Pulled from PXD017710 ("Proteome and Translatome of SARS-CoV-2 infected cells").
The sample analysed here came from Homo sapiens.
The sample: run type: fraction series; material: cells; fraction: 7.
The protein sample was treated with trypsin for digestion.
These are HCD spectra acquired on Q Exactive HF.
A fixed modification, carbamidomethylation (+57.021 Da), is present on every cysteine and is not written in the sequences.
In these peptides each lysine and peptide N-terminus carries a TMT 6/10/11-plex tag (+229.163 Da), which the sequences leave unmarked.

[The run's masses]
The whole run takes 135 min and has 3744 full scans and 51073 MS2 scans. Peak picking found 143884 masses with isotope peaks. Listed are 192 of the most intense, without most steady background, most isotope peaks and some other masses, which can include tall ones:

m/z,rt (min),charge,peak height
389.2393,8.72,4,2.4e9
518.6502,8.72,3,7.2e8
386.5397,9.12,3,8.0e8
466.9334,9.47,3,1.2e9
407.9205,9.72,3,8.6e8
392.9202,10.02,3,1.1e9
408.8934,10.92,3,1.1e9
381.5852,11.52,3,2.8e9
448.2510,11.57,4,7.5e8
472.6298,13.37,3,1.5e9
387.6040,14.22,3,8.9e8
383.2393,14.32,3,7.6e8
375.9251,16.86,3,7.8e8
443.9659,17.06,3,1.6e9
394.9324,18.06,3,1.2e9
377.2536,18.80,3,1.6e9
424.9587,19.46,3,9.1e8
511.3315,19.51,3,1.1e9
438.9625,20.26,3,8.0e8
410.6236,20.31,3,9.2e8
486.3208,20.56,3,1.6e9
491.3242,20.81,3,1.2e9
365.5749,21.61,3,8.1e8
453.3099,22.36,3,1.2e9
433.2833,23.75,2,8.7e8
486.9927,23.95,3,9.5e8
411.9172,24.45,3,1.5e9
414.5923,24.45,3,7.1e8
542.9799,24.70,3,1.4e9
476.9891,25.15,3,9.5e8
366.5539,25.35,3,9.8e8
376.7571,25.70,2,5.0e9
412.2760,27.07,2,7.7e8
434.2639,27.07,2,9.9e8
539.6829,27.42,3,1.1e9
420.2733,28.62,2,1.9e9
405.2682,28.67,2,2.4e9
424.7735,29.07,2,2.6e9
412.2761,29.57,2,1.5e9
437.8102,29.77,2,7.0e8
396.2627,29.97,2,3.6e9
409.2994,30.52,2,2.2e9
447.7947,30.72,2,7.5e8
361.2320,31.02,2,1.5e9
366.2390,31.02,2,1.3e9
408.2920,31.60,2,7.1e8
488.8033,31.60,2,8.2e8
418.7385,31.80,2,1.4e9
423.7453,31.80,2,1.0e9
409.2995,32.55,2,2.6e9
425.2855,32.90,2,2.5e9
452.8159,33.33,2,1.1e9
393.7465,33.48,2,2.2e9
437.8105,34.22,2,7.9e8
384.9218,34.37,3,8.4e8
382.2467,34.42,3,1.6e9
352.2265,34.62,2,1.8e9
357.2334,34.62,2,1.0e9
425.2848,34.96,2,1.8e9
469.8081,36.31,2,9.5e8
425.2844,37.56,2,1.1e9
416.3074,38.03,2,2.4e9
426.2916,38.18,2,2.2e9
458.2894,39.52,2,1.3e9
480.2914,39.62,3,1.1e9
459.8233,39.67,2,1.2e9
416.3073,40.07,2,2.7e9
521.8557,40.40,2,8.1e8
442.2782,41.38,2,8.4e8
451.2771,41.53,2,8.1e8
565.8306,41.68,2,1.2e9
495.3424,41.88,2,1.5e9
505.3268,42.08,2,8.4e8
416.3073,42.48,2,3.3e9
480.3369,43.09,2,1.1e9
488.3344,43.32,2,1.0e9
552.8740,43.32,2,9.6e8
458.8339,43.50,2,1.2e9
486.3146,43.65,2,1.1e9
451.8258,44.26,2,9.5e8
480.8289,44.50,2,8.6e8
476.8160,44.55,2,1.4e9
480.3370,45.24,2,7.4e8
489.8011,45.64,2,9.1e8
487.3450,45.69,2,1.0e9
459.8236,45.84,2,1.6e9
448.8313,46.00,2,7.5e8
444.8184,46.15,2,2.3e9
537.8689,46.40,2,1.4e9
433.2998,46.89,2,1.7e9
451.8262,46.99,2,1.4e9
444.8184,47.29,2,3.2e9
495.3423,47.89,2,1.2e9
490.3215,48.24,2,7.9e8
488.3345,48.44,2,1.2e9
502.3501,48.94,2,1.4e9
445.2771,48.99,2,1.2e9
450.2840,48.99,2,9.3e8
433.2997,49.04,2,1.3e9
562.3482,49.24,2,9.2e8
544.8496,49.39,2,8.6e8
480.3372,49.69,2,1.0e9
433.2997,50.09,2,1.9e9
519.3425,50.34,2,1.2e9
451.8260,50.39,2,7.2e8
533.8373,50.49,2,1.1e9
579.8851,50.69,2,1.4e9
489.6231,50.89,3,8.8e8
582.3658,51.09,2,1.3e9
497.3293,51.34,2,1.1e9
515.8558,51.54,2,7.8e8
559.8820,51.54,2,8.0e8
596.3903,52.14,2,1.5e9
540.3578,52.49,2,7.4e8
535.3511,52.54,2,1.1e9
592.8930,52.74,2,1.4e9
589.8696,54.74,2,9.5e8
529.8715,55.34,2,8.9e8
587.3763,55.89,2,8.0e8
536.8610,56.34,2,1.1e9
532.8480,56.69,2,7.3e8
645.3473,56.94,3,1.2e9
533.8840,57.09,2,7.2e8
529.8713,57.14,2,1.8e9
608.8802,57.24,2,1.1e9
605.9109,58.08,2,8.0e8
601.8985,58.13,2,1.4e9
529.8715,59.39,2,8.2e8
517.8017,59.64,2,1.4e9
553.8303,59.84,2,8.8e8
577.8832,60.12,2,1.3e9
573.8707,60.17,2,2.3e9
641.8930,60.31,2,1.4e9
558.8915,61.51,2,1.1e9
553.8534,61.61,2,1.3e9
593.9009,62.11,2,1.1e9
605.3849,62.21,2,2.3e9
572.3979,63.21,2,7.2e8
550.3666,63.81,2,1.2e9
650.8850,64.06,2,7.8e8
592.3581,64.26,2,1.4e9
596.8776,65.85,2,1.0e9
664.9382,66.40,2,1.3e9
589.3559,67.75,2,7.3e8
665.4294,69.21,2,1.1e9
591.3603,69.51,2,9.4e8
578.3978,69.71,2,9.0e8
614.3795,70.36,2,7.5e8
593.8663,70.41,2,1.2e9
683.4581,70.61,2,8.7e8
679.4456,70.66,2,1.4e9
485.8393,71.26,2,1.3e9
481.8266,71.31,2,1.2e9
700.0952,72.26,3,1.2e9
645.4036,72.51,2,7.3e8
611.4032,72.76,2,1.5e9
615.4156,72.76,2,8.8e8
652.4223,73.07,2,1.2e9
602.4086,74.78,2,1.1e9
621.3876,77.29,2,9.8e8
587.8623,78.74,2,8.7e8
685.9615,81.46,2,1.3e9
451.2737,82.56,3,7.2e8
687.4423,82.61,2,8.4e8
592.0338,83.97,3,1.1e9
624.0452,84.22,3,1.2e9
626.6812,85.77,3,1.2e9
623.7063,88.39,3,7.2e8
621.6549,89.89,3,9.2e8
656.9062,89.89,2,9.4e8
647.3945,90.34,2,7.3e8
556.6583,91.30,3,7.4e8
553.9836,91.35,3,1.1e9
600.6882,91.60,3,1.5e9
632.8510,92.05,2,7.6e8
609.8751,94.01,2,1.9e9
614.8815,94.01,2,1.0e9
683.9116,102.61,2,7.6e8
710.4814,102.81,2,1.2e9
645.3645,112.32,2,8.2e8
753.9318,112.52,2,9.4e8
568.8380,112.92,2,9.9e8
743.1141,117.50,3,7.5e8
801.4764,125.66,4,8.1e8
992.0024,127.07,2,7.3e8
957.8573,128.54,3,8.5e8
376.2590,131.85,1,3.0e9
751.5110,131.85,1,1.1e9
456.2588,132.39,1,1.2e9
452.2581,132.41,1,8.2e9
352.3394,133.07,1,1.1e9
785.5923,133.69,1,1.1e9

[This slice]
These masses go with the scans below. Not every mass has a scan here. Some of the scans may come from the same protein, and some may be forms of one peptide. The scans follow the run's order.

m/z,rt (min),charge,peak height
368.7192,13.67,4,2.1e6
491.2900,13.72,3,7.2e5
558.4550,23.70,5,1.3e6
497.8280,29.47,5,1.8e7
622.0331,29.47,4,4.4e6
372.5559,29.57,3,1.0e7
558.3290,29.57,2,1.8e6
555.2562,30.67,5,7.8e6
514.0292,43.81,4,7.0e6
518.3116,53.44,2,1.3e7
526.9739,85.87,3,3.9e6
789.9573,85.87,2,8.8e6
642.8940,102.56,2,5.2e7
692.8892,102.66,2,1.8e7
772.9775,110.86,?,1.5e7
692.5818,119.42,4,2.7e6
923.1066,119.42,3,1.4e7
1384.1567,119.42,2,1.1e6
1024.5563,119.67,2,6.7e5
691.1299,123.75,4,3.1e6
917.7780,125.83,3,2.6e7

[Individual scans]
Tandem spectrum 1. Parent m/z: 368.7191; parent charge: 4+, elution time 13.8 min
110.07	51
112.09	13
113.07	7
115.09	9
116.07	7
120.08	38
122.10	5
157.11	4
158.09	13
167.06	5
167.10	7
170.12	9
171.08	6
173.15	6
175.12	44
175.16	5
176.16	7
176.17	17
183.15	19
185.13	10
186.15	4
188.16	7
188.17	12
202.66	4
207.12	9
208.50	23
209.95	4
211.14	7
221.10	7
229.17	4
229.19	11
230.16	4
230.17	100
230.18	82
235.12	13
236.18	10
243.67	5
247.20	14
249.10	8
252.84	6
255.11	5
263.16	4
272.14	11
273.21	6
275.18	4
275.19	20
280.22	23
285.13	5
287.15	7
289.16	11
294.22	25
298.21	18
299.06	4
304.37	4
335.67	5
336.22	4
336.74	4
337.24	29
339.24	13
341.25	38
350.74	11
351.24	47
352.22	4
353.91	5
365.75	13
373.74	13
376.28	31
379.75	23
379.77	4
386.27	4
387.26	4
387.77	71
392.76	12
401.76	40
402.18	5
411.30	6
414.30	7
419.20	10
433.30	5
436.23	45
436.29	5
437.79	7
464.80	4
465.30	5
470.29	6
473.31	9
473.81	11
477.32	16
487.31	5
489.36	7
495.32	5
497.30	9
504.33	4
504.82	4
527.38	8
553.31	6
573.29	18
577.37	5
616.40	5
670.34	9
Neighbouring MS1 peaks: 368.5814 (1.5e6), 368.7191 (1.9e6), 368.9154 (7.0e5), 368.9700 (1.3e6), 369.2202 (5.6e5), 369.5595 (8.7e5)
Matched peaks: [(175.12, "y1+"), (289.16, "y2+"), (436.23, "y3+"), (573.29, "y4+"), (287.15, "y4++"), (670.34, "y5+"), (335.67, "y5++"), (294.22, "b1++"), (351.24, "b2++"), (401.76, "b3++"), (157.11, "y1-H2O+"), (158.09, "y1-NH3+"), (272.14, "y2-NH3+"), (419.20, "y3-NH3+"), (392.76, "b3-H2O++"), (110.07, "H immonium"), (112.09, "R-NH3 immonium"), (120.08, "F immonium"), (230.17, "cleaved tag")]
Candidate sequences:
#1 KNTPHFNR	99%

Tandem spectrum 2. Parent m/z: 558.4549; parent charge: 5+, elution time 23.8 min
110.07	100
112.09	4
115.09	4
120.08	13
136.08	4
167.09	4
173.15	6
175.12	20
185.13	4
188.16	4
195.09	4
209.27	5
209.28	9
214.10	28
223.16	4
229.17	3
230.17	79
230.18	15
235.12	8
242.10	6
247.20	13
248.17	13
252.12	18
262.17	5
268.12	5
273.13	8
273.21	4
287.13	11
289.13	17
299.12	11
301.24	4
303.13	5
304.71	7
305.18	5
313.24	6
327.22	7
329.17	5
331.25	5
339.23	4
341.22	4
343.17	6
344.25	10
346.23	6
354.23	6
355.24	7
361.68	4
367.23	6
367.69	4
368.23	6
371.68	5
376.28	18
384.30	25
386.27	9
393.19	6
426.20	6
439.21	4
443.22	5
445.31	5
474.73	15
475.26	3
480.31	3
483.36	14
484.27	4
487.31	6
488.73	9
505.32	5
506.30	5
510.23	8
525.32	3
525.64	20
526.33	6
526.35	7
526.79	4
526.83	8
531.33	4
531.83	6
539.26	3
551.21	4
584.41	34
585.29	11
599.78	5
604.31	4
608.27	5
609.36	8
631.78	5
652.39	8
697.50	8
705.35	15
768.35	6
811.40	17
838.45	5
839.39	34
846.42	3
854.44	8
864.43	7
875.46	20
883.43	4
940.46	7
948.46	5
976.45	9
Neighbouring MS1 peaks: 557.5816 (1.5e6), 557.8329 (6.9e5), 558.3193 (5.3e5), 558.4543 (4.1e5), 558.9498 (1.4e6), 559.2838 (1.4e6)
Matched peaks: [(175.12, "y1+"), (443.22, "y3+"), (883.43, "y7+"), (940.46, "y8+"), (539.26, "y9++"), (343.17, "b5++"), (371.68, "b6++"), (510.23, "b9++"), (631.78, "b12++"), (484.27, "b4-CH4SO+"), (110.07, "H immonium"), (112.09, "R-NH3 immonium"), (120.08, "F immonium"), (136.08, "Y immonium"), (230.17, "cleaved tag")]
Candidate sequences:
#1 GM(ox)GGHGYGGAGDASSGFHGGHFVHMR	90%

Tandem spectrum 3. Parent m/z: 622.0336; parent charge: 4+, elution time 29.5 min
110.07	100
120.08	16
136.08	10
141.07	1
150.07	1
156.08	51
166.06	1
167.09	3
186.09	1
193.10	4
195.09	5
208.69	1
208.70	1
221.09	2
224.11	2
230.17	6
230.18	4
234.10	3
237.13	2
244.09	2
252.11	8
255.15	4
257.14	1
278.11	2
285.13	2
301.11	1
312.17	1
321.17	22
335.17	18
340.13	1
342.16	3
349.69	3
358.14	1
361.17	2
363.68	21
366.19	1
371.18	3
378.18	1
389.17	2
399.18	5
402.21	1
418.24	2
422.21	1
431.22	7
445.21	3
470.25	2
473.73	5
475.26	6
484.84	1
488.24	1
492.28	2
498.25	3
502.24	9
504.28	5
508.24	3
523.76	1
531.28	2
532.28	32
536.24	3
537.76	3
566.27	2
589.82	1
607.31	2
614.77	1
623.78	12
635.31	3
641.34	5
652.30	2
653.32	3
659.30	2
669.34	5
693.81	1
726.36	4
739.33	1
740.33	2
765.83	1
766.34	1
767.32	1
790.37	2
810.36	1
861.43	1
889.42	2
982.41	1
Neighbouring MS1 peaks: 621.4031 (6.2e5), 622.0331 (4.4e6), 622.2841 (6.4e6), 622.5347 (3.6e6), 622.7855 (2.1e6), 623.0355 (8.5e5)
Matched peaks: [(156.08, "y1+"), (255.15, "y2+"), (402.21, "y3+"), (653.32, "y6+"), (790.37, "y7+"), (361.17, "y10+++"), (475.26, "b3+"), (532.28, "b4+"), (669.34, "b5+"), (335.17, "b5++"), (726.36, "b6+"), (363.68, "b6++"), (889.42, "b7+"), (445.21, "b7++"), (473.73, "b8++"), (502.24, "b9++"), (537.76, "b10++"), (566.27, "b11++"), (623.78, "b12++"), (659.30, "b13++"), (237.13, "y2-H2O+"), (614.77, "b12-H2O++"), (693.81, "b14-H2O++"), (765.83, "b16-H2O++"), (504.28, "a4+"), (641.34, "a5+"), (861.43, "a7+"), (167.09, "internal GH-CO"), (186.09, "internal GGA"), (193.10, "internal GY-CO"), (195.09, "internal GH"), (221.09, "internal GY"), (244.09, "internal AGD"), (252.11, "internal GGH"), (257.14, "internal FH-CO"), (278.11, "internal GYG"), (285.13, "internal FH"), (301.11, "internal GAGD"), (342.16, "internal GFH"), (389.17, "internal HGGH"), (399.18, "internal GFHG"), (110.07, "H immonium"), (120.08, "F immonium"), (136.08, "Y immonium"), (230.17, "cleaved tag"), (766.34, "b16-H2O++ isotope")]
Candidate sequences:
#1 GMGGHGYGGAGDASSGFHGGHFVH	99%

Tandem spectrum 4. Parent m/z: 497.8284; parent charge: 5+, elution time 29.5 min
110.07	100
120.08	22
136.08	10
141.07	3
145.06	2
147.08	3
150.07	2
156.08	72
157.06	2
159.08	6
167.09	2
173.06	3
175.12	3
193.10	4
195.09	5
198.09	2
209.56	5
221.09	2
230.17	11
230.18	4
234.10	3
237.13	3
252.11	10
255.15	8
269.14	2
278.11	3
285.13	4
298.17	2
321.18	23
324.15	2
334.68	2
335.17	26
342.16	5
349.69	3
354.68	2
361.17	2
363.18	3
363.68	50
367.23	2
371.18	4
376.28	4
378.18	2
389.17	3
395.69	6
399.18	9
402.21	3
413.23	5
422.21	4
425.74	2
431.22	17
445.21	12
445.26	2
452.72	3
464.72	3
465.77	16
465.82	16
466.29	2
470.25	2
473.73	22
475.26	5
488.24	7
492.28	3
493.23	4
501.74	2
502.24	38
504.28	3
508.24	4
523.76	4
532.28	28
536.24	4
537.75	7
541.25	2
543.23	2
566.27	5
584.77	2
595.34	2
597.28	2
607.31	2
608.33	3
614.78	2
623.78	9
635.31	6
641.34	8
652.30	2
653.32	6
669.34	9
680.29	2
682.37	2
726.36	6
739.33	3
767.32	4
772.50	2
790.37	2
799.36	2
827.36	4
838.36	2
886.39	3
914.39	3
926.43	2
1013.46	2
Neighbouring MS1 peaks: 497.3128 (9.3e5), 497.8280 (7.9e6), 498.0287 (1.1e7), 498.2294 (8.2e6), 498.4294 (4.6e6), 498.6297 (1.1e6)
The same neutral mass as scan 3, at another charge and at about the same time. The peaks in common include scan 3's b11++, b12++, y1+, y2+, y3+, y6+, y7+ and y10+++.
Matched peaks: [(156.08, "y1+"), (255.15, "y2+"), (402.21, "y3+"), (653.32, "y6+"), (790.37, "y7+"), (395.69, "y7++"), (541.25, "y10++"), (361.17, "y10+++"), (584.77, "y11++"), (475.26, "b3+"), (532.28, "b4+"), (669.34, "b5+"), (335.17, "b5++"), (726.36, "b6+"), (363.68, "b6++"), (445.21, "b7++"), (473.73, "b8++"), (502.24, "b9++"), (537.75, "b10++"), (566.27, "b11++"), (623.78, "b12++"), (237.13, "y2-H2O+"), (354.68, "b6-H2O++"), (464.72, "b8-H2O++"), (493.23, "b9-H2O++"), (614.78, "b12-H2O++"), (504.28, "a4+"), (641.34, "a5+"), (141.07, "internal AS-H2O"), (145.06, "internal SG"), (159.08, "internal AS"), (167.09, "internal GH-CO"), (173.06, "internal GD"), (193.10, "internal GY-CO"), (195.09, "internal GH"), (221.09, "internal GY"), (252.11, "internal GGH"), (278.11, "internal GYG"), (285.13, "internal FH"), (342.16, "internal GFH"), (389.17, "internal HGGH"), (399.18, "internal GFHG"), (110.07, "H immonium"), (120.08, "F immonium"), (136.08, "Y immonium"), (230.17, "cleaved tag")]
Candidate sequences:
#1 GMGGHGYGGAGDASSGFHGGHFVH	99%

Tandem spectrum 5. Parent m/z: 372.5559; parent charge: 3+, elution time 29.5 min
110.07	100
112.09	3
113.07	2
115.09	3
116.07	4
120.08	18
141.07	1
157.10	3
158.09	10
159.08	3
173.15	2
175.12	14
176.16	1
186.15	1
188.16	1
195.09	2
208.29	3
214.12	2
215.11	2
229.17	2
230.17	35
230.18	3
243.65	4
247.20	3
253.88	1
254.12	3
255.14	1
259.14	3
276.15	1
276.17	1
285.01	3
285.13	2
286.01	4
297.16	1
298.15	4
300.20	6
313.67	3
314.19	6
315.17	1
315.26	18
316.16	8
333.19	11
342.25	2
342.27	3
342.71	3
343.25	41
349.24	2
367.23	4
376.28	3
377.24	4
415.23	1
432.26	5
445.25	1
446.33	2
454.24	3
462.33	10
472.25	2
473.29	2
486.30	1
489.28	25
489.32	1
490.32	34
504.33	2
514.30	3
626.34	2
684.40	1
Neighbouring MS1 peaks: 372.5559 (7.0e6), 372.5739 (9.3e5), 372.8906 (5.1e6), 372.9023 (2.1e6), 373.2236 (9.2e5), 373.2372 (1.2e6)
Matched peaks: [(175.12, "y1+"), (276.17, "y2+"), (333.19, "y3+"), (432.26, "y4+"), (489.28, "y5+"), (626.34, "y6+"), (313.67, "y6++"), (343.25, "b1+"), (490.32, "b2+"), (314.19, "b3++"), (684.40, "b4+"), (342.71, "b4++"), (158.09, "y1-NH3+"), (259.14, "y2-NH3+"), (316.16, "y3-NH3+"), (415.23, "y4-NH3+"), (472.25, "y5-NH3+"), (315.26, "a1+"), (462.33, "a2+"), (141.07, "internal GT-H2O"), (157.10, "internal GV"), (159.08, "internal GT"), (195.09, "internal HG"), (214.12, "internal GVG"), (285.13, "internal FH"), (315.17, "internal GVGT"), (110.07, "H immonium"), (112.09, "R-NH3 immonium"), (120.08, "F immonium"), (230.17, "cleaved tag")]
Candidate sequences:
#1 IFHGVGTR	99%

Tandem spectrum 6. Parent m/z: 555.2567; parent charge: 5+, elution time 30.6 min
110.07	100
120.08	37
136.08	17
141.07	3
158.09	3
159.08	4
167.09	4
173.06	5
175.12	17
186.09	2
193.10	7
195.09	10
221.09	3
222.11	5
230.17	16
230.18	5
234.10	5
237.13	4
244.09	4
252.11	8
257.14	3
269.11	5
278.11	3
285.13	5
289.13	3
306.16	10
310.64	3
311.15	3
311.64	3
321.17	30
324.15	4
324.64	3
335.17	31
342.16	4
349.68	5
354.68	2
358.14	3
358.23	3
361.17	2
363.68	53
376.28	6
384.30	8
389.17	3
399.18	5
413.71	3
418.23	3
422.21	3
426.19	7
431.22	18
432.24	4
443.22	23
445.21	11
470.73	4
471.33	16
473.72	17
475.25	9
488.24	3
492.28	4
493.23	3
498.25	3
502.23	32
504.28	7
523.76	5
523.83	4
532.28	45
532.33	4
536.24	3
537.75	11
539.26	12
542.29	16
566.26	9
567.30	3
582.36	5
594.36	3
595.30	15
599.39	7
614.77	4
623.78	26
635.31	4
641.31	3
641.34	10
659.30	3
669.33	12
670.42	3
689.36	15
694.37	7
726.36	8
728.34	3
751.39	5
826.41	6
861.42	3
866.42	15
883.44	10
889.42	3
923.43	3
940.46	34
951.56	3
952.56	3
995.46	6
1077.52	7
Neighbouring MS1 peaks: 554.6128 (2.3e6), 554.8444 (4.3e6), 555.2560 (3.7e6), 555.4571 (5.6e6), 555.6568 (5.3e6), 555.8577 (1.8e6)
Relative to scan 2, this peptide measures about 15.99 Da lighter. The peaks in common include scan 2's y1+, y3+, y7+, y8+ and y9++. Moved by the same mass, divided by the ion's charge: that scan's b5++ to 335.17, b6++ to 363.68, b9++ to 502.23, b12++ to 623.78.
Matched peaks: [(175.12, "y1+"), (306.16, "y2+"), (443.22, "y3+"), (222.11, "y3++"), (542.29, "y4+"), (689.36, "y5+"), (826.41, "y6+"), (413.71, "y6++"), (883.44, "y7+"), (940.46, "y8+"), (470.73, "y8++"), (1077.52, "y9+"), (539.26, "y9++"), (641.31, "y11++"), (728.34, "y13++"), (418.23, "b2+"), (475.25, "b3+"), (532.28, "b4+"), (669.33, "b5+"), (335.17, "b5++"), (726.36, "b6+"), (363.68, "b6++"), (889.42, "b7+"), (445.21, "b7++"), (473.72, "b8++"), (502.23, "b9++"), (537.75, "b10++"), (566.26, "b11++"), (623.78, "b12++"), (659.30, "b13++"), (158.09, "y1-NH3+"), (289.13, "y2-NH3+"), (426.19, "y3-NH3+"), (866.42, "y7-NH3+"), (923.43, "y8-NH3+"), (354.68, "b6-H2O++"), (493.23, "b9-H2O++"), (614.77, "b12-H2O++"), (504.28, "a4+"), (641.34, "a5+"), (861.42, "a7+"), (141.07, "internal AS-H2O"), (159.08, "internal AS"), (167.09, "internal GH-CO"), (173.06, "internal GD"), (186.09, "internal GGA"), (193.10, "internal GY-CO"), (195.09, "internal GH"), (221.09, "internal GY"), (237.13, "internal VH"), (244.09, "internal AGD"), (252.11, "internal GGH"), (257.14, "internal FH-CO"), (269.11, "internal HM"), (278.11, "internal GYG"), (285.13, "internal FH"), (342.16, "internal GFH"), (389.17, "internal HGGH"), (399.18, "internal GFHG"), (110.07, "H immonium"), (120.08, "F immonium"), (136.08, "Y immonium"), (230.17, "cleaved tag")]
Candidate sequences:
#1 GMGGHGYGGAGDASSGFHGGHFVHMR	99%

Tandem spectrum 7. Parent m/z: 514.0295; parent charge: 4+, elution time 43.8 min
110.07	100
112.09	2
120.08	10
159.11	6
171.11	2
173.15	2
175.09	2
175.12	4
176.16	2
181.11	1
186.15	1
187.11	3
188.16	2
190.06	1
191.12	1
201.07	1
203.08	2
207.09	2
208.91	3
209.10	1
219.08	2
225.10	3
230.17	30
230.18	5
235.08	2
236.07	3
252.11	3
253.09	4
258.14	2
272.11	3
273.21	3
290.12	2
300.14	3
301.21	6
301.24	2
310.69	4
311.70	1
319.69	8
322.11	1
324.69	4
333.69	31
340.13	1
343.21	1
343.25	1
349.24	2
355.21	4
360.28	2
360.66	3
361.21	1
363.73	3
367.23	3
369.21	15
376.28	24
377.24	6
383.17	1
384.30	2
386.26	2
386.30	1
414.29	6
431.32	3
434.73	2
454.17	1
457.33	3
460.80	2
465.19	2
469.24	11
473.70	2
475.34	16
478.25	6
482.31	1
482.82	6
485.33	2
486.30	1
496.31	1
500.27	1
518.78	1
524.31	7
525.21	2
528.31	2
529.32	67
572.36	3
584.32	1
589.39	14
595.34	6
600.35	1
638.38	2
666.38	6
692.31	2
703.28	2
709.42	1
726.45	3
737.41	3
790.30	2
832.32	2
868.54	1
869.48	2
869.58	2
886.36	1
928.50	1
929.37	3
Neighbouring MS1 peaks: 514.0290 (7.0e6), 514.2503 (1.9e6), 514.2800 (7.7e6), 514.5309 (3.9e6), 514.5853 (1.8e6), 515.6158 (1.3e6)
Matched peaks: [(376.28, "y1+"), (475.34, "y2+"), (589.39, "y3+"), (726.45, "y4+"), (363.73, "y4++"), (928.50, "y6+"), (500.27, "y7++"), (301.21, "b1+"), (414.29, "b2+"), (529.32, "b3+"), (666.38, "b4+"), (333.69, "b4++"), (737.41, "b5+"), (369.21, "b5++"), (434.73, "b6++"), (478.25, "b7++"), (457.33, "y2-H2O+"), (572.36, "y3-NH3+"), (709.42, "y4-NH3+"), (355.21, "y4-NH3++"), (584.32, "y9-H2O++"), (324.69, "b4-H2O++"), (469.24, "b7-H2O++"), (518.78, "b8-H2O++"), (273.21, "a1+"), (386.30, "a2+"), (638.38, "a4+"), (159.11, "internal SV-CO"), (171.11, "internal VA"), (175.09, "internal AM-CO"), (181.11, "internal HA-CO"), (187.11, "internal SV"), (201.07, "internal MS-H2O"), (203.08, "internal AM"), (209.10, "internal HA"), (219.08, "internal MS"), (225.10, "internal DH-CO"), (252.11, "internal HN"), (253.09, "internal DH"), (258.14, "internal SVA"), (272.11, "internal AMS-H2O"), (290.12, "internal AMS"), (322.11, "internal SDH-H2O"), (340.13, "internal SDH"), (454.17, "internal SDHN"), (110.07, "H immonium"), (230.17, "cleaved tag")]
Candidate sequences:
#1 ALDHAMSVASDHNVK	99%

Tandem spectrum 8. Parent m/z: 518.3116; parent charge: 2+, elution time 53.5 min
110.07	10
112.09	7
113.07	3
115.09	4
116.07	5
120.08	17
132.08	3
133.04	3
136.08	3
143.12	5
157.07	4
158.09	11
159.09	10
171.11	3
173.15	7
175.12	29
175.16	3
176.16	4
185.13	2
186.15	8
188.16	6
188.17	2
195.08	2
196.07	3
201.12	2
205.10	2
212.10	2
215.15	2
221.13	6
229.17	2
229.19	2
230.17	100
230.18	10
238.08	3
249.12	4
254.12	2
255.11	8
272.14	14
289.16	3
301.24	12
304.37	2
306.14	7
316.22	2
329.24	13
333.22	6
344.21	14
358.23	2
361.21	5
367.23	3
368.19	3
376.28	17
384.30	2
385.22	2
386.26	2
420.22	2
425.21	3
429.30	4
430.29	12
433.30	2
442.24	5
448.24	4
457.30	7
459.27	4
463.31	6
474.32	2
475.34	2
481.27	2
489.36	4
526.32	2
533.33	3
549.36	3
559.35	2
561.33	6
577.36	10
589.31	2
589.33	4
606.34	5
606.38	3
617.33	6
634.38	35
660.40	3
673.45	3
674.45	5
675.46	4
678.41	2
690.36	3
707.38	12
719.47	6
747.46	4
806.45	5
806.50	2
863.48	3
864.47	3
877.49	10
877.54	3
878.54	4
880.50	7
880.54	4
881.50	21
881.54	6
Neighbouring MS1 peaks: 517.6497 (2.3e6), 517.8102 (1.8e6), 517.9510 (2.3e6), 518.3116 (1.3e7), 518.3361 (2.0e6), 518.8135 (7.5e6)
Matched peaks: [(175.12, "y1+"), (289.16, "y2+"), (459.27, "y4+"), (606.34, "y5+"), (707.38, "y6+"), (329.24, "b1+"), (430.29, "b2+"), (577.36, "b3+"), (634.38, "b4+"), (747.46, "b5+"), (158.09, "y1-NH3+"), (272.14, "y2-NH3+"), (385.22, "y3-NH3+"), (442.24, "y4-NH3+"), (589.31, "y5-NH3+"), (690.36, "y6-NH3+"), (559.35, "b3-H2O+"), (301.24, "a1+"), (549.36, "a3+"), (606.38, "a4+"), (719.47, "a5+"), (306.14, "internal TFG"), (112.09, "R-NH3 immonium"), (120.08, "F immonium"), (230.17, "cleaved tag")]
Candidate sequences:
#1 VTFGLNR	99%

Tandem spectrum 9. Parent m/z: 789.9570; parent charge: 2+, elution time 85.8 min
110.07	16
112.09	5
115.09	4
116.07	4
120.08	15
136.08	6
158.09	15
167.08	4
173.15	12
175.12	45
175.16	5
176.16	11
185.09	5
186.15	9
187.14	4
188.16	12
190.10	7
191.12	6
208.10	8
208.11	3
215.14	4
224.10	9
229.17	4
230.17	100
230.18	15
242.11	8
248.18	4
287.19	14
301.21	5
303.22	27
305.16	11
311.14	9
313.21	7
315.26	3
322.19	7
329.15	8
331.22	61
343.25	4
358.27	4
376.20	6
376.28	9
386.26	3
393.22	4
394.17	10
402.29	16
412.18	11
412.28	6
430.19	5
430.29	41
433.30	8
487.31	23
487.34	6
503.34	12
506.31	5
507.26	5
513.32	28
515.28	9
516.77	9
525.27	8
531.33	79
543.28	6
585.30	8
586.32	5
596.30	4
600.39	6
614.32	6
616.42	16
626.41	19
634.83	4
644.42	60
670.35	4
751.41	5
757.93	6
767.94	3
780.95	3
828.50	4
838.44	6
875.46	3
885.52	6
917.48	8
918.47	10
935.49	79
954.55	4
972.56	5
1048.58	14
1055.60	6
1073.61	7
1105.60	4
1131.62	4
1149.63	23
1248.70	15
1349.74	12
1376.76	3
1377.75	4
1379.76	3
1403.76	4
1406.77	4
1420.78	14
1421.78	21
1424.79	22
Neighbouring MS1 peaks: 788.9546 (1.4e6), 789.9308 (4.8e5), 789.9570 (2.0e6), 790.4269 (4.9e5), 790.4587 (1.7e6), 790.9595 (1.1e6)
Matched peaks: [(175.12, "y1+"), (322.19, "y2+"), (393.22, "y3+"), (506.31, "y4+"), (751.41, "y7+"), (838.44, "y8+"), (935.49, "y9+"), (1048.58, "y10+"), (1149.63, "y11+"), (1248.70, "y12+"), (331.22, "b1+"), (430.29, "b2+"), (531.33, "b3+"), (644.42, "b4+"), (828.50, "b6+"), (885.52, "b7+"), (972.56, "b8+"), (1073.61, "b9+"), (158.09, "y1-NH3+"), (305.16, "y2-NH3+"), (376.20, "y3-NH3+"), (917.48, "y9-H2O+"), (918.47, "y9-NH3+"), (1131.62, "y11-H2O+"), (412.28, "b2-H2O+"), (513.32, "b3-H2O+"), (626.41, "b4-H2O+"), (954.55, "b8-H2O+"), (1055.60, "b9-H2O+"), (303.22, "a1+"), (402.29, "a2+"), (503.34, "a3+"), (616.42, "a4+"), (780.95, "parent-H2O++"), (167.08, "internal PS-H2O"), (185.09, "internal PS"), (187.14, "internal TI-CO"), (215.14, "internal TI"), (224.10, "internal PSG-H2O"), (242.11, "internal PSG"), (329.15, "internal PSGS"), (430.19, "internal PSGST"), (543.28, "internal PSGSTL"), (112.09, "R-NH3 immonium"), (120.08, "F immonium"), (230.17, "cleaved tag")]
Candidate sequences:
#1 TVTIPSGSTLAFR	99%

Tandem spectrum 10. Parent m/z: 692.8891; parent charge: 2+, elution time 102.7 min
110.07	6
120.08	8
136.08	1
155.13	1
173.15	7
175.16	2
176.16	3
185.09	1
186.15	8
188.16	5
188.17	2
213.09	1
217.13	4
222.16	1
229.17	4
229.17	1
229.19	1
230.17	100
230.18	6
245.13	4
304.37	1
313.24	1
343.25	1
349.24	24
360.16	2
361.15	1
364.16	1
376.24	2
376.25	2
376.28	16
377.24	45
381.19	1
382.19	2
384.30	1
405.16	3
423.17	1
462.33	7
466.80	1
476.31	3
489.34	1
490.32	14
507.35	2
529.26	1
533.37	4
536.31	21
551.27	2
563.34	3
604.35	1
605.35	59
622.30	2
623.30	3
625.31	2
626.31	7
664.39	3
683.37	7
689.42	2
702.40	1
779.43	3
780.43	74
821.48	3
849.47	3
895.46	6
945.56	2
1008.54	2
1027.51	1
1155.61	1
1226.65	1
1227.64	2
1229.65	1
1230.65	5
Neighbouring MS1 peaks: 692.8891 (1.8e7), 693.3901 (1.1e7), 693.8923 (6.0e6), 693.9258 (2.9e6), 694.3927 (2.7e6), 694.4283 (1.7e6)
Matched peaks: [(376.28, "y1+"), (536.31, "y2+"), (683.37, "y3+"), (780.43, "y4+"), (895.46, "y5+"), (1008.54, "y6+"), (377.24, "b1+"), (490.32, "b2+"), (605.35, "b3+"), (702.40, "b4+"), (849.47, "b5+"), (349.24, "a1+"), (462.33, "a2+"), (821.48, "a5+"), (185.09, "internal DP-CO"), (213.09, "internal DP"), (217.13, "internal PF-CO"), (245.13, "internal PF"), (360.16, "internal DPF"), (405.16, "internal PFC"), (120.08, "F immonium"), (230.17, "cleaved tag")]
Candidate sequences:
#1 FIDPFCK	99%

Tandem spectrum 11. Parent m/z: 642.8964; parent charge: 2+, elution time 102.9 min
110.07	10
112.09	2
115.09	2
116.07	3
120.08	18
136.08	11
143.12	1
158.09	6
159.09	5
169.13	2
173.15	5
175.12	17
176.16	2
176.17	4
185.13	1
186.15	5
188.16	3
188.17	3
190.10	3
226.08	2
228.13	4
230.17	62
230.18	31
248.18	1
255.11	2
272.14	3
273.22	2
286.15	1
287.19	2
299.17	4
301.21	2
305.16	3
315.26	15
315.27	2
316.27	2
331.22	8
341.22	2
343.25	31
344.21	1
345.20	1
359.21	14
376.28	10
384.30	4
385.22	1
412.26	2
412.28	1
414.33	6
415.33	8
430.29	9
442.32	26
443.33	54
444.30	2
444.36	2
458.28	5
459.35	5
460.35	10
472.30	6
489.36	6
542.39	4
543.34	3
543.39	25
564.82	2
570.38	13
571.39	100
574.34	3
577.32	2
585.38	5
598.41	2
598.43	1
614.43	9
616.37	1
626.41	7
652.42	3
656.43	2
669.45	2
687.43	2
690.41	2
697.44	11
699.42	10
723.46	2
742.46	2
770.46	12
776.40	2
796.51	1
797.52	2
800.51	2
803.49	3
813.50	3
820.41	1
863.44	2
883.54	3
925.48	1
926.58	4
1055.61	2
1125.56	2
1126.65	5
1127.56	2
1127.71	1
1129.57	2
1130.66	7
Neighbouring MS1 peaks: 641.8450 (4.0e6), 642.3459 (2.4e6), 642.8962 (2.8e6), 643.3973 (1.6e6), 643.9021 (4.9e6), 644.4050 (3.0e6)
Matched peaks: [(175.12, "y1+"), (813.50, "y7+"), (926.58, "y8+"), (359.21, "b1+"), (472.30, "b2+"), (585.38, "b3+"), (699.42, "b4+"), (770.46, "b5+"), (883.54, "b6+"), (158.09, "y1-NH3+"), (272.14, "y2-NH3+"), (385.22, "y3-NH3+"), (331.22, "a1+"), (444.30, "a2+"), (742.46, "a5+"), (112.09, "R-NH3 immonium"), (230.17, "cleaved tag")]
Candidate sequences:
#1 EILNAILNR	90%
Further peaks fit a co-eluting peptide: LSPVAVQNYAYLK, 3+, precursor 642.05. Ions: y1+ 376.28, b2+ 430.29, y2+ 489.36, b4+ 626.41, y3+ 652.42, b5+ 697.44, y4+ 723.46, b6+ 796.51

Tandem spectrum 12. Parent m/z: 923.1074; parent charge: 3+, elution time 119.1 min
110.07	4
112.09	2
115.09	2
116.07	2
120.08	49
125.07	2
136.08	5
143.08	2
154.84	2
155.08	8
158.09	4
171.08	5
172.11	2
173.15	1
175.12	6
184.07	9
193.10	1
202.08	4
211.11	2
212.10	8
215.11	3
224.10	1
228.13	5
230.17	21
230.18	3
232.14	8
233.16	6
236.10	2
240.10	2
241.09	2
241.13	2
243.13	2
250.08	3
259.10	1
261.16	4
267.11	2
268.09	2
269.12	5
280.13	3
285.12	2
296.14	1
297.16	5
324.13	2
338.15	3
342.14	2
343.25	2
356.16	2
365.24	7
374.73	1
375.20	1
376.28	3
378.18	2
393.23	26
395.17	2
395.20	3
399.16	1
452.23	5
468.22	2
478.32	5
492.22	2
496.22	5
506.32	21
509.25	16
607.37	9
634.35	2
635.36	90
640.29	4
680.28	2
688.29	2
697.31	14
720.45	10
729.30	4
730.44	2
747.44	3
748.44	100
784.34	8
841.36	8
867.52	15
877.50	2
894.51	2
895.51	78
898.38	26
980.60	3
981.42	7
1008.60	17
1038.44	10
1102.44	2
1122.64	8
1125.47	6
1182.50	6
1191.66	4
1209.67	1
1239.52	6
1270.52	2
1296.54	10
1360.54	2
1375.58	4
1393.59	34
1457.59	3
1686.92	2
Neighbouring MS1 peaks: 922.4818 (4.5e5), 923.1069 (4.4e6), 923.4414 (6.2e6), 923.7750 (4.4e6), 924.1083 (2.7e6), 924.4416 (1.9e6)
Matched peaks: [(175.12, "y1+"), (232.14, "y2+"), (395.20, "y3+"), (452.23, "y4+"), (509.25, "y5+"), (640.29, "y6+"), (697.31, "y7+"), (784.34, "y8+"), (841.36, "y9+"), (898.38, "y10+"), (1102.44, "y12+"), (1360.54, "y16+"), (1457.59, "y17+"), (729.30, "y17++"), (393.23, "b1+"), (506.32, "b2+"), (635.36, "b3+"), (748.44, "b4+"), (895.51, "b5+"), (1008.60, "b6+"), (1122.64, "b7+"), (1209.67, "b8+"), (158.09, "y1-NH3+"), (215.11, "y2-NH3+"), (378.18, "y3-NH3+"), (492.22, "y5-NH3+"), (680.28, "y7-NH3+"), (981.42, "y11-CH4SO+"), (1038.44, "y12-CH4SO+"), (1125.47, "y13-CH4SO+"), (1182.50, "y14-CH4SO+"), (1239.52, "y15-CH4SO+"), (1296.54, "y16-CH4SO+"), (1393.59, "y17-CH4SO+"), (730.44, "b4-H2O+"), (877.50, "b5-H2O+"), (1191.66, "b8-H2O+"), (365.24, "a1+"), (478.32, "a2+"), (607.37, "a3+"), (720.45, "a4+"), (867.52, "a5+"), (980.60, "a6+"), (155.08, "internal PG"), (184.07, "internal NS-H2O"), (202.08, "internal NS"), (212.10, "internal PGG"), (228.13, "internal LN"), (233.16, "internal LF-CO"), (243.13, "internal IE"), (259.10, "internal GGGS"), (261.16, "internal LF"), (269.12, "internal PGGG"), (356.16, "internal PGGGS"), (375.20, "internal FLN"), (112.09, "R-NH3 immonium"), (120.08, "F immonium"), (136.08, "Y immonium"), (230.17, "cleaved tag")]
Candidate sequences:
#1 YIELFLNSTPGGGSGM(ox)GGSGMGGYGR	99%

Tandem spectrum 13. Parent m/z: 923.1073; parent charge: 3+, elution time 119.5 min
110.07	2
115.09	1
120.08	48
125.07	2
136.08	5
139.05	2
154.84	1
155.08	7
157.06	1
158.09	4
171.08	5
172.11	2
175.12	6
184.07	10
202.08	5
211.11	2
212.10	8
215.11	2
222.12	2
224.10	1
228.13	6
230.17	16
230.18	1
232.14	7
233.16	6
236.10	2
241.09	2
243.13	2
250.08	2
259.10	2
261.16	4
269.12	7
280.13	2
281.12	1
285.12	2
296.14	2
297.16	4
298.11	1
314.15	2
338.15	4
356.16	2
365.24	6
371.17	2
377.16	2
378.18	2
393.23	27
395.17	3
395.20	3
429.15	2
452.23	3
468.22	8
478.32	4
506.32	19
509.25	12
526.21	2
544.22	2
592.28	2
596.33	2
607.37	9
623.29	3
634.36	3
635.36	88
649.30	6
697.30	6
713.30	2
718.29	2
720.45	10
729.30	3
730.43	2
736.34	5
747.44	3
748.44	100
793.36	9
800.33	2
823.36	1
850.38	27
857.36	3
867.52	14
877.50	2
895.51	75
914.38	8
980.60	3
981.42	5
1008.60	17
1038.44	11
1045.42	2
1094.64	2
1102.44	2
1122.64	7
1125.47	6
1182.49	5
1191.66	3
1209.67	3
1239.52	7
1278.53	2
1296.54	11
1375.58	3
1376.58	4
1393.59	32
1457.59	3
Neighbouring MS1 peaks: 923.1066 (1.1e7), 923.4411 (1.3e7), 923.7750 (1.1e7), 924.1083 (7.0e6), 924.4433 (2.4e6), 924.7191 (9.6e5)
Same precursor as scan 12 and at about the same time. A modification may sit on another residue here, which would move the fragments between the two sites. Recurring here: that scan's y1+, y2+, y3+, y4+, y5+, y12+, y17+ and y17++.
Matched peaks: [(175.12, "y1+"), (232.14, "y2+"), (395.20, "y3+"), (452.23, "y4+"), (509.25, "y5+"), (713.30, "y7+"), (800.33, "y8+"), (857.36, "y9+"), (914.38, "y10+"), (1045.42, "y11+"), (1102.44, "y12+"), (1457.59, "y17+"), (729.30, "y17++"), (393.23, "b1+"), (506.32, "b2+"), (635.36, "b3+"), (748.44, "b4+"), (895.51, "b5+"), (1008.60, "b6+"), (1122.64, "b7+"), (1209.67, "b8+"), (158.09, "y1-NH3+"), (215.11, "y2-NH3+"), (378.18, "y3-NH3+"), (592.28, "y6-CH4SO+"), (649.30, "y7-CH4SO+"), (736.34, "y8-CH4SO+"), (793.36, "y9-CH4SO+"), (850.38, "y10-CH4SO+"), (981.42, "y11-CH4SO+"), (1038.44, "y12-CH4SO+"), (1125.47, "y13-CH4SO+"), (1182.49, "y14-CH4SO+"), (1239.52, "y15-CH4SO+"), (1296.54, "y16-CH4SO+"), (1393.59, "y17-CH4SO+"), (697.30, "y17-CH4SO++"), (730.43, "b4-H2O+"), (877.50, "b5-H2O+"), (1191.66, "b8-H2O+"), (365.24, "a1+"), (478.32, "a2+"), (607.37, "a3+"), (720.45, "a4+"), (867.52, "a5+"), (980.60, "a6+"), (1094.64, "a7+"), (155.08, "internal PG"), (184.07, "internal NS-H2O"), (202.08, "internal NS"), (212.10, "internal PGG"), (228.13, "internal LN"), (233.16, "internal LF-CO"), (243.13, "internal IE"), (259.10, "internal GGGS"), (261.16, "internal LF"), (269.12, "internal PGGG"), (356.16, "internal PGGGS"), (120.08, "F immonium"), (136.08, "Y immonium"), (230.17, "cleaved tag")]
Candidate sequences:
#1 YIELFLNSTPGGGSGMGGSGM(ox)GGYGR	99%

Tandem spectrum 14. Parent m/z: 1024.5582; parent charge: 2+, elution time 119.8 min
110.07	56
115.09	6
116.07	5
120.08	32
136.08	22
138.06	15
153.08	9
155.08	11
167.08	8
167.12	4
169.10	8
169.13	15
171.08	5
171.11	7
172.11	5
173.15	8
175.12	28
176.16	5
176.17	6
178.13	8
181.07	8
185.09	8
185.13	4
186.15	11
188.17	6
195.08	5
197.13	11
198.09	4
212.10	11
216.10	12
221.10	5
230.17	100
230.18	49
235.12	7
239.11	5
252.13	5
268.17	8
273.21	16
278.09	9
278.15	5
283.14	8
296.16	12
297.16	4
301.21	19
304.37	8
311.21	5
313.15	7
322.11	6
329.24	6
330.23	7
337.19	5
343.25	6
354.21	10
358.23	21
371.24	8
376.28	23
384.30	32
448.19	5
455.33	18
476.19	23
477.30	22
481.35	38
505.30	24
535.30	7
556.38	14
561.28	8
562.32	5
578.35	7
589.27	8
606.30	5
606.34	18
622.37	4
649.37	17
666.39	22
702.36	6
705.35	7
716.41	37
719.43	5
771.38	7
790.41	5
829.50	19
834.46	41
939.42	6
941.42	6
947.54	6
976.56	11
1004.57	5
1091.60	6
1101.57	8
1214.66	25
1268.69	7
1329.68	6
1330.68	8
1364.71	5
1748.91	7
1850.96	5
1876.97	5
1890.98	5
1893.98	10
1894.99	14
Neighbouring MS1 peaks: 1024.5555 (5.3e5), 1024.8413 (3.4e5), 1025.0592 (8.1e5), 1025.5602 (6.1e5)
Matched peaks: [(175.12, "y1+"), (371.24, "y3+"), (666.39, "y6+"), (1101.57, "y11+"), (1214.66, "y12+"), (1329.68, "y13+"), (301.21, "b1+"), (358.23, "b2+"), (505.30, "b3+"), (606.34, "b4+"), (719.43, "b5+"), (834.46, "b6+"), (947.54, "b7+"), (1004.57, "b8+"), (1091.60, "b9+"), (354.21, "y3-NH3+"), (649.37, "y6-NH3+"), (1364.71, "b12-H2O+"), (273.21, "a1+"), (330.23, "a2+"), (477.30, "a3+"), (578.35, "a4+"), (976.56, "a8+"), (278.15, "internal PPT-H2O"), (296.16, "internal PPT"), (120.08, "F immonium"), (230.17, "cleaved tag"), (1330.68, "y13+ isotope")]
Candidate sequences:
#1 AGFTIDLGSGFSPPTPVR	99%

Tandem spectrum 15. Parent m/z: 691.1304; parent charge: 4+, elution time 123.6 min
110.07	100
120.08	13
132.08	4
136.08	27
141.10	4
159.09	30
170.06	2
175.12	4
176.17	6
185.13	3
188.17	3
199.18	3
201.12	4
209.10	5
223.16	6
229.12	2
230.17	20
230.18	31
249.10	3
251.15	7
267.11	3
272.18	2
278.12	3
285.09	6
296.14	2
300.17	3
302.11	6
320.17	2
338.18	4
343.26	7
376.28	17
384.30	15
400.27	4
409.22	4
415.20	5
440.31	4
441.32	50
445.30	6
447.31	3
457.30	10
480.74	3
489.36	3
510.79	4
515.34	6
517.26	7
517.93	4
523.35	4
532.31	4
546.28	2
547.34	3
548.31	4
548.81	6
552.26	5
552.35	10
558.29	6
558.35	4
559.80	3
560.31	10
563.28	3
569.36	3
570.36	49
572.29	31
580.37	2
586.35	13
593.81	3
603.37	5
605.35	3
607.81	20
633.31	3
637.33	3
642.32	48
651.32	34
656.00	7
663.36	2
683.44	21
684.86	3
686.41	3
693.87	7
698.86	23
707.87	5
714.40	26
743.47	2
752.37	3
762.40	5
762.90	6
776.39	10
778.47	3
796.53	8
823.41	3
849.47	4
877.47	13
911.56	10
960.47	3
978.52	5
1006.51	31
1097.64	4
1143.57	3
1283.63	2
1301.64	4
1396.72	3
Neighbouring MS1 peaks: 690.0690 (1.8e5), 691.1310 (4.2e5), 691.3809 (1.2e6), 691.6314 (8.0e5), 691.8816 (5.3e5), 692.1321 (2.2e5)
Matched peaks: none
Candidate sequences: not identified

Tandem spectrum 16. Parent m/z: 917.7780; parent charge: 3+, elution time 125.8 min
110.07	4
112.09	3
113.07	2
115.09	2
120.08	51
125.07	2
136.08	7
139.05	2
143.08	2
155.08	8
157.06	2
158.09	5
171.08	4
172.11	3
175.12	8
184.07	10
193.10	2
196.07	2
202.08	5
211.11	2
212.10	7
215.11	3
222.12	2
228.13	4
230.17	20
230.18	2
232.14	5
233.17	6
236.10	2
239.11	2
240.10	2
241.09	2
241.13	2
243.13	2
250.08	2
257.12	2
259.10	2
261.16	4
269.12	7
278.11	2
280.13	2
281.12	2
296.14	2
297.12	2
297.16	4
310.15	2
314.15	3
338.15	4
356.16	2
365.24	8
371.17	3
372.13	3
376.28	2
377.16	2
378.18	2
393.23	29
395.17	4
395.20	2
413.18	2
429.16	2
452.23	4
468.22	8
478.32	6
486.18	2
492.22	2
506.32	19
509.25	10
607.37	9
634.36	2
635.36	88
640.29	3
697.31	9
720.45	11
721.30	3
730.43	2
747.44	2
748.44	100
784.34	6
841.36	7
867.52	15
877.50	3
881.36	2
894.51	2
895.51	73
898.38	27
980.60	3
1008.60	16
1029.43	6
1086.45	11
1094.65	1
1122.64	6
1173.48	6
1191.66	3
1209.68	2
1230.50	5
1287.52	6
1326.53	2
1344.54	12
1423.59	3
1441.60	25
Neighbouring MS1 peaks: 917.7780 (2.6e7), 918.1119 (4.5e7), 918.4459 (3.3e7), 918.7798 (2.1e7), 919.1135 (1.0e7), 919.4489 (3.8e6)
Against scan 13, the neutral mass is about 15.99 Da lighter. Recurring here: scan 13's b6+, b7+, b8+, y1+, y2+, y3+, y4+ and y5+. Moved by the same mass: that scan's y7+ to 697.31, y8+ to 784.34, y9+ to 841.36, y10+ to 898.38, y11+ to 1029.43.
Matched peaks: [(175.12, "y1+"), (232.14, "y2+"), (395.20, "y3+"), (452.23, "y4+"), (509.25, "y5+"), (640.29, "y6+"), (697.31, "y7+"), (784.34, "y8+"), (841.36, "y9+"), (898.38, "y10+"), (1029.43, "y11+"), (1086.45, "y12+"), (1173.48, "y13+"), (1230.50, "y14+"), (1287.52, "y15+"), (1344.54, "y16+"), (1441.60, "y17+"), (721.30, "y17++"), (393.23, "b1+"), (506.32, "b2+"), (635.36, "b3+"), (748.44, "b4+"), (895.51, "b5+"), (1008.60, "b6+"), (1122.64, "b7+"), (1209.68, "b8+"), (158.09, "y1-NH3+"), (215.11, "y2-NH3+"), (378.18, "y3-NH3+"), (492.22, "y5-NH3+"), (881.36, "y10-NH3+"), (1326.53, "y16-H2O+"), (1423.59, "y17-H2O+"), (730.43, "b4-H2O+"), (877.50, "b5-H2O+"), (1191.66, "b8-H2O+"), (365.24, "a1+"), (478.32, "a2+"), (607.37, "a3+"), (720.45, "a4+"), (867.52, "a5+"), (980.60, "a6+"), (1094.65, "a7+"), (155.08, "internal PG"), (184.07, "internal NS-H2O"), (202.08, "internal NS"), (212.10, "internal PGG"), (228.13, "internal LN"), (233.17, "internal LF-CO"), (243.13, "internal IE"), (259.10, "internal GGGS"), (261.16, "internal LF"), (269.12, "internal PGGG"), (278.11, "internal GGY"), (356.16, "internal PGGGS"), (413.18, "internal PGGGSG"), (112.09, "R-NH3 immonium"), (120.08, "F immonium"), (136.08, "Y immonium"), (230.17, "cleaved tag")]
Candidate sequences:
#1 YIELFLNSTPGGGSGMGGSGMGGYGR	99%

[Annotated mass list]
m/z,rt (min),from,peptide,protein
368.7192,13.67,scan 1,KNTPHFNR,RRP1B
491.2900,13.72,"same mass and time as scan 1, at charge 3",KNTPHFNR,RRP1B
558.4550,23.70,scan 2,GM(ox)GGHGYGGAGDASSGFHGGHFVHMR,HNRNPH3
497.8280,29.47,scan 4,GMGGHGYGGAGDASSGFHGGHFVH,HNRNPH3
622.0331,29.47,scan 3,GMGGHGYGGAGDASSGFHGGHFVH,HNRNPH3
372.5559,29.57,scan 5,IFHGVGTR,MDC1
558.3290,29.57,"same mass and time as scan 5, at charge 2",IFHGVGTR,MDC1
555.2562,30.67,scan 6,GMGGHGYGGAGDASSGFHGGHFVHMR,HNRNPH3
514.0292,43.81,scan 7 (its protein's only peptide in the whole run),ALDHAMSVASDHNVK,PAXBP1 (rests on one peptide)
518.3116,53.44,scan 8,VTFGLNR,RRP1B
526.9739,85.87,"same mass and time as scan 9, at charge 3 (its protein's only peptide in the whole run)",TVTIPSGSTLAFR,GSDMD (rests on one peptide)
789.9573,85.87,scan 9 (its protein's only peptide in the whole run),TVTIPSGSTLAFR,GSDMD (rests on one peptide)
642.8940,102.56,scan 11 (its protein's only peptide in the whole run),EILNAILNR,PMS1 (rests on one peptide)
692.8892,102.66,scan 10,FIDPFCK,RRP1B
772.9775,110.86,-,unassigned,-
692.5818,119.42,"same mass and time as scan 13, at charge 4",YIELFLNSTPGGGSGMGGSGM(ox)GGYGR,HNRNPH3
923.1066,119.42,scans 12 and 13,YIELFLNSTPGGGSGM(ox)GGSGMGGYGR,HNRNPH3
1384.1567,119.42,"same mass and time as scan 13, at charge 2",YIELFLNSTPGGGSGMGGSGM(ox)GGYGR,HNRNPH3
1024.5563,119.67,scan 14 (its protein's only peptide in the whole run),AGFTIDLGSGFSPPTPVR,ARMCX2 (rests on one peptide)
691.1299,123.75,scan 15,unassigned,-
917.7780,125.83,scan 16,YIELFLNSTPGGGSGMGGSGMGGYGR,HNRNPH3

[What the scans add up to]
- Scans 1, 8 and 10: 3 peptides of Ribosomal RNA processing protein 1 homolog B (RRP1B, Q14684). These scans cover residues 192-198, 314-321 and 684-690 of its 758 residues.
- Scans 2, 3, 4, 6, 12, 13 and 16: 3 peptides of Heterogeneous nuclear ribonucleoprotein H3 (HNRNPH3, P31942). These scans cover residues 175-200 and 262-287 of its 346 residues.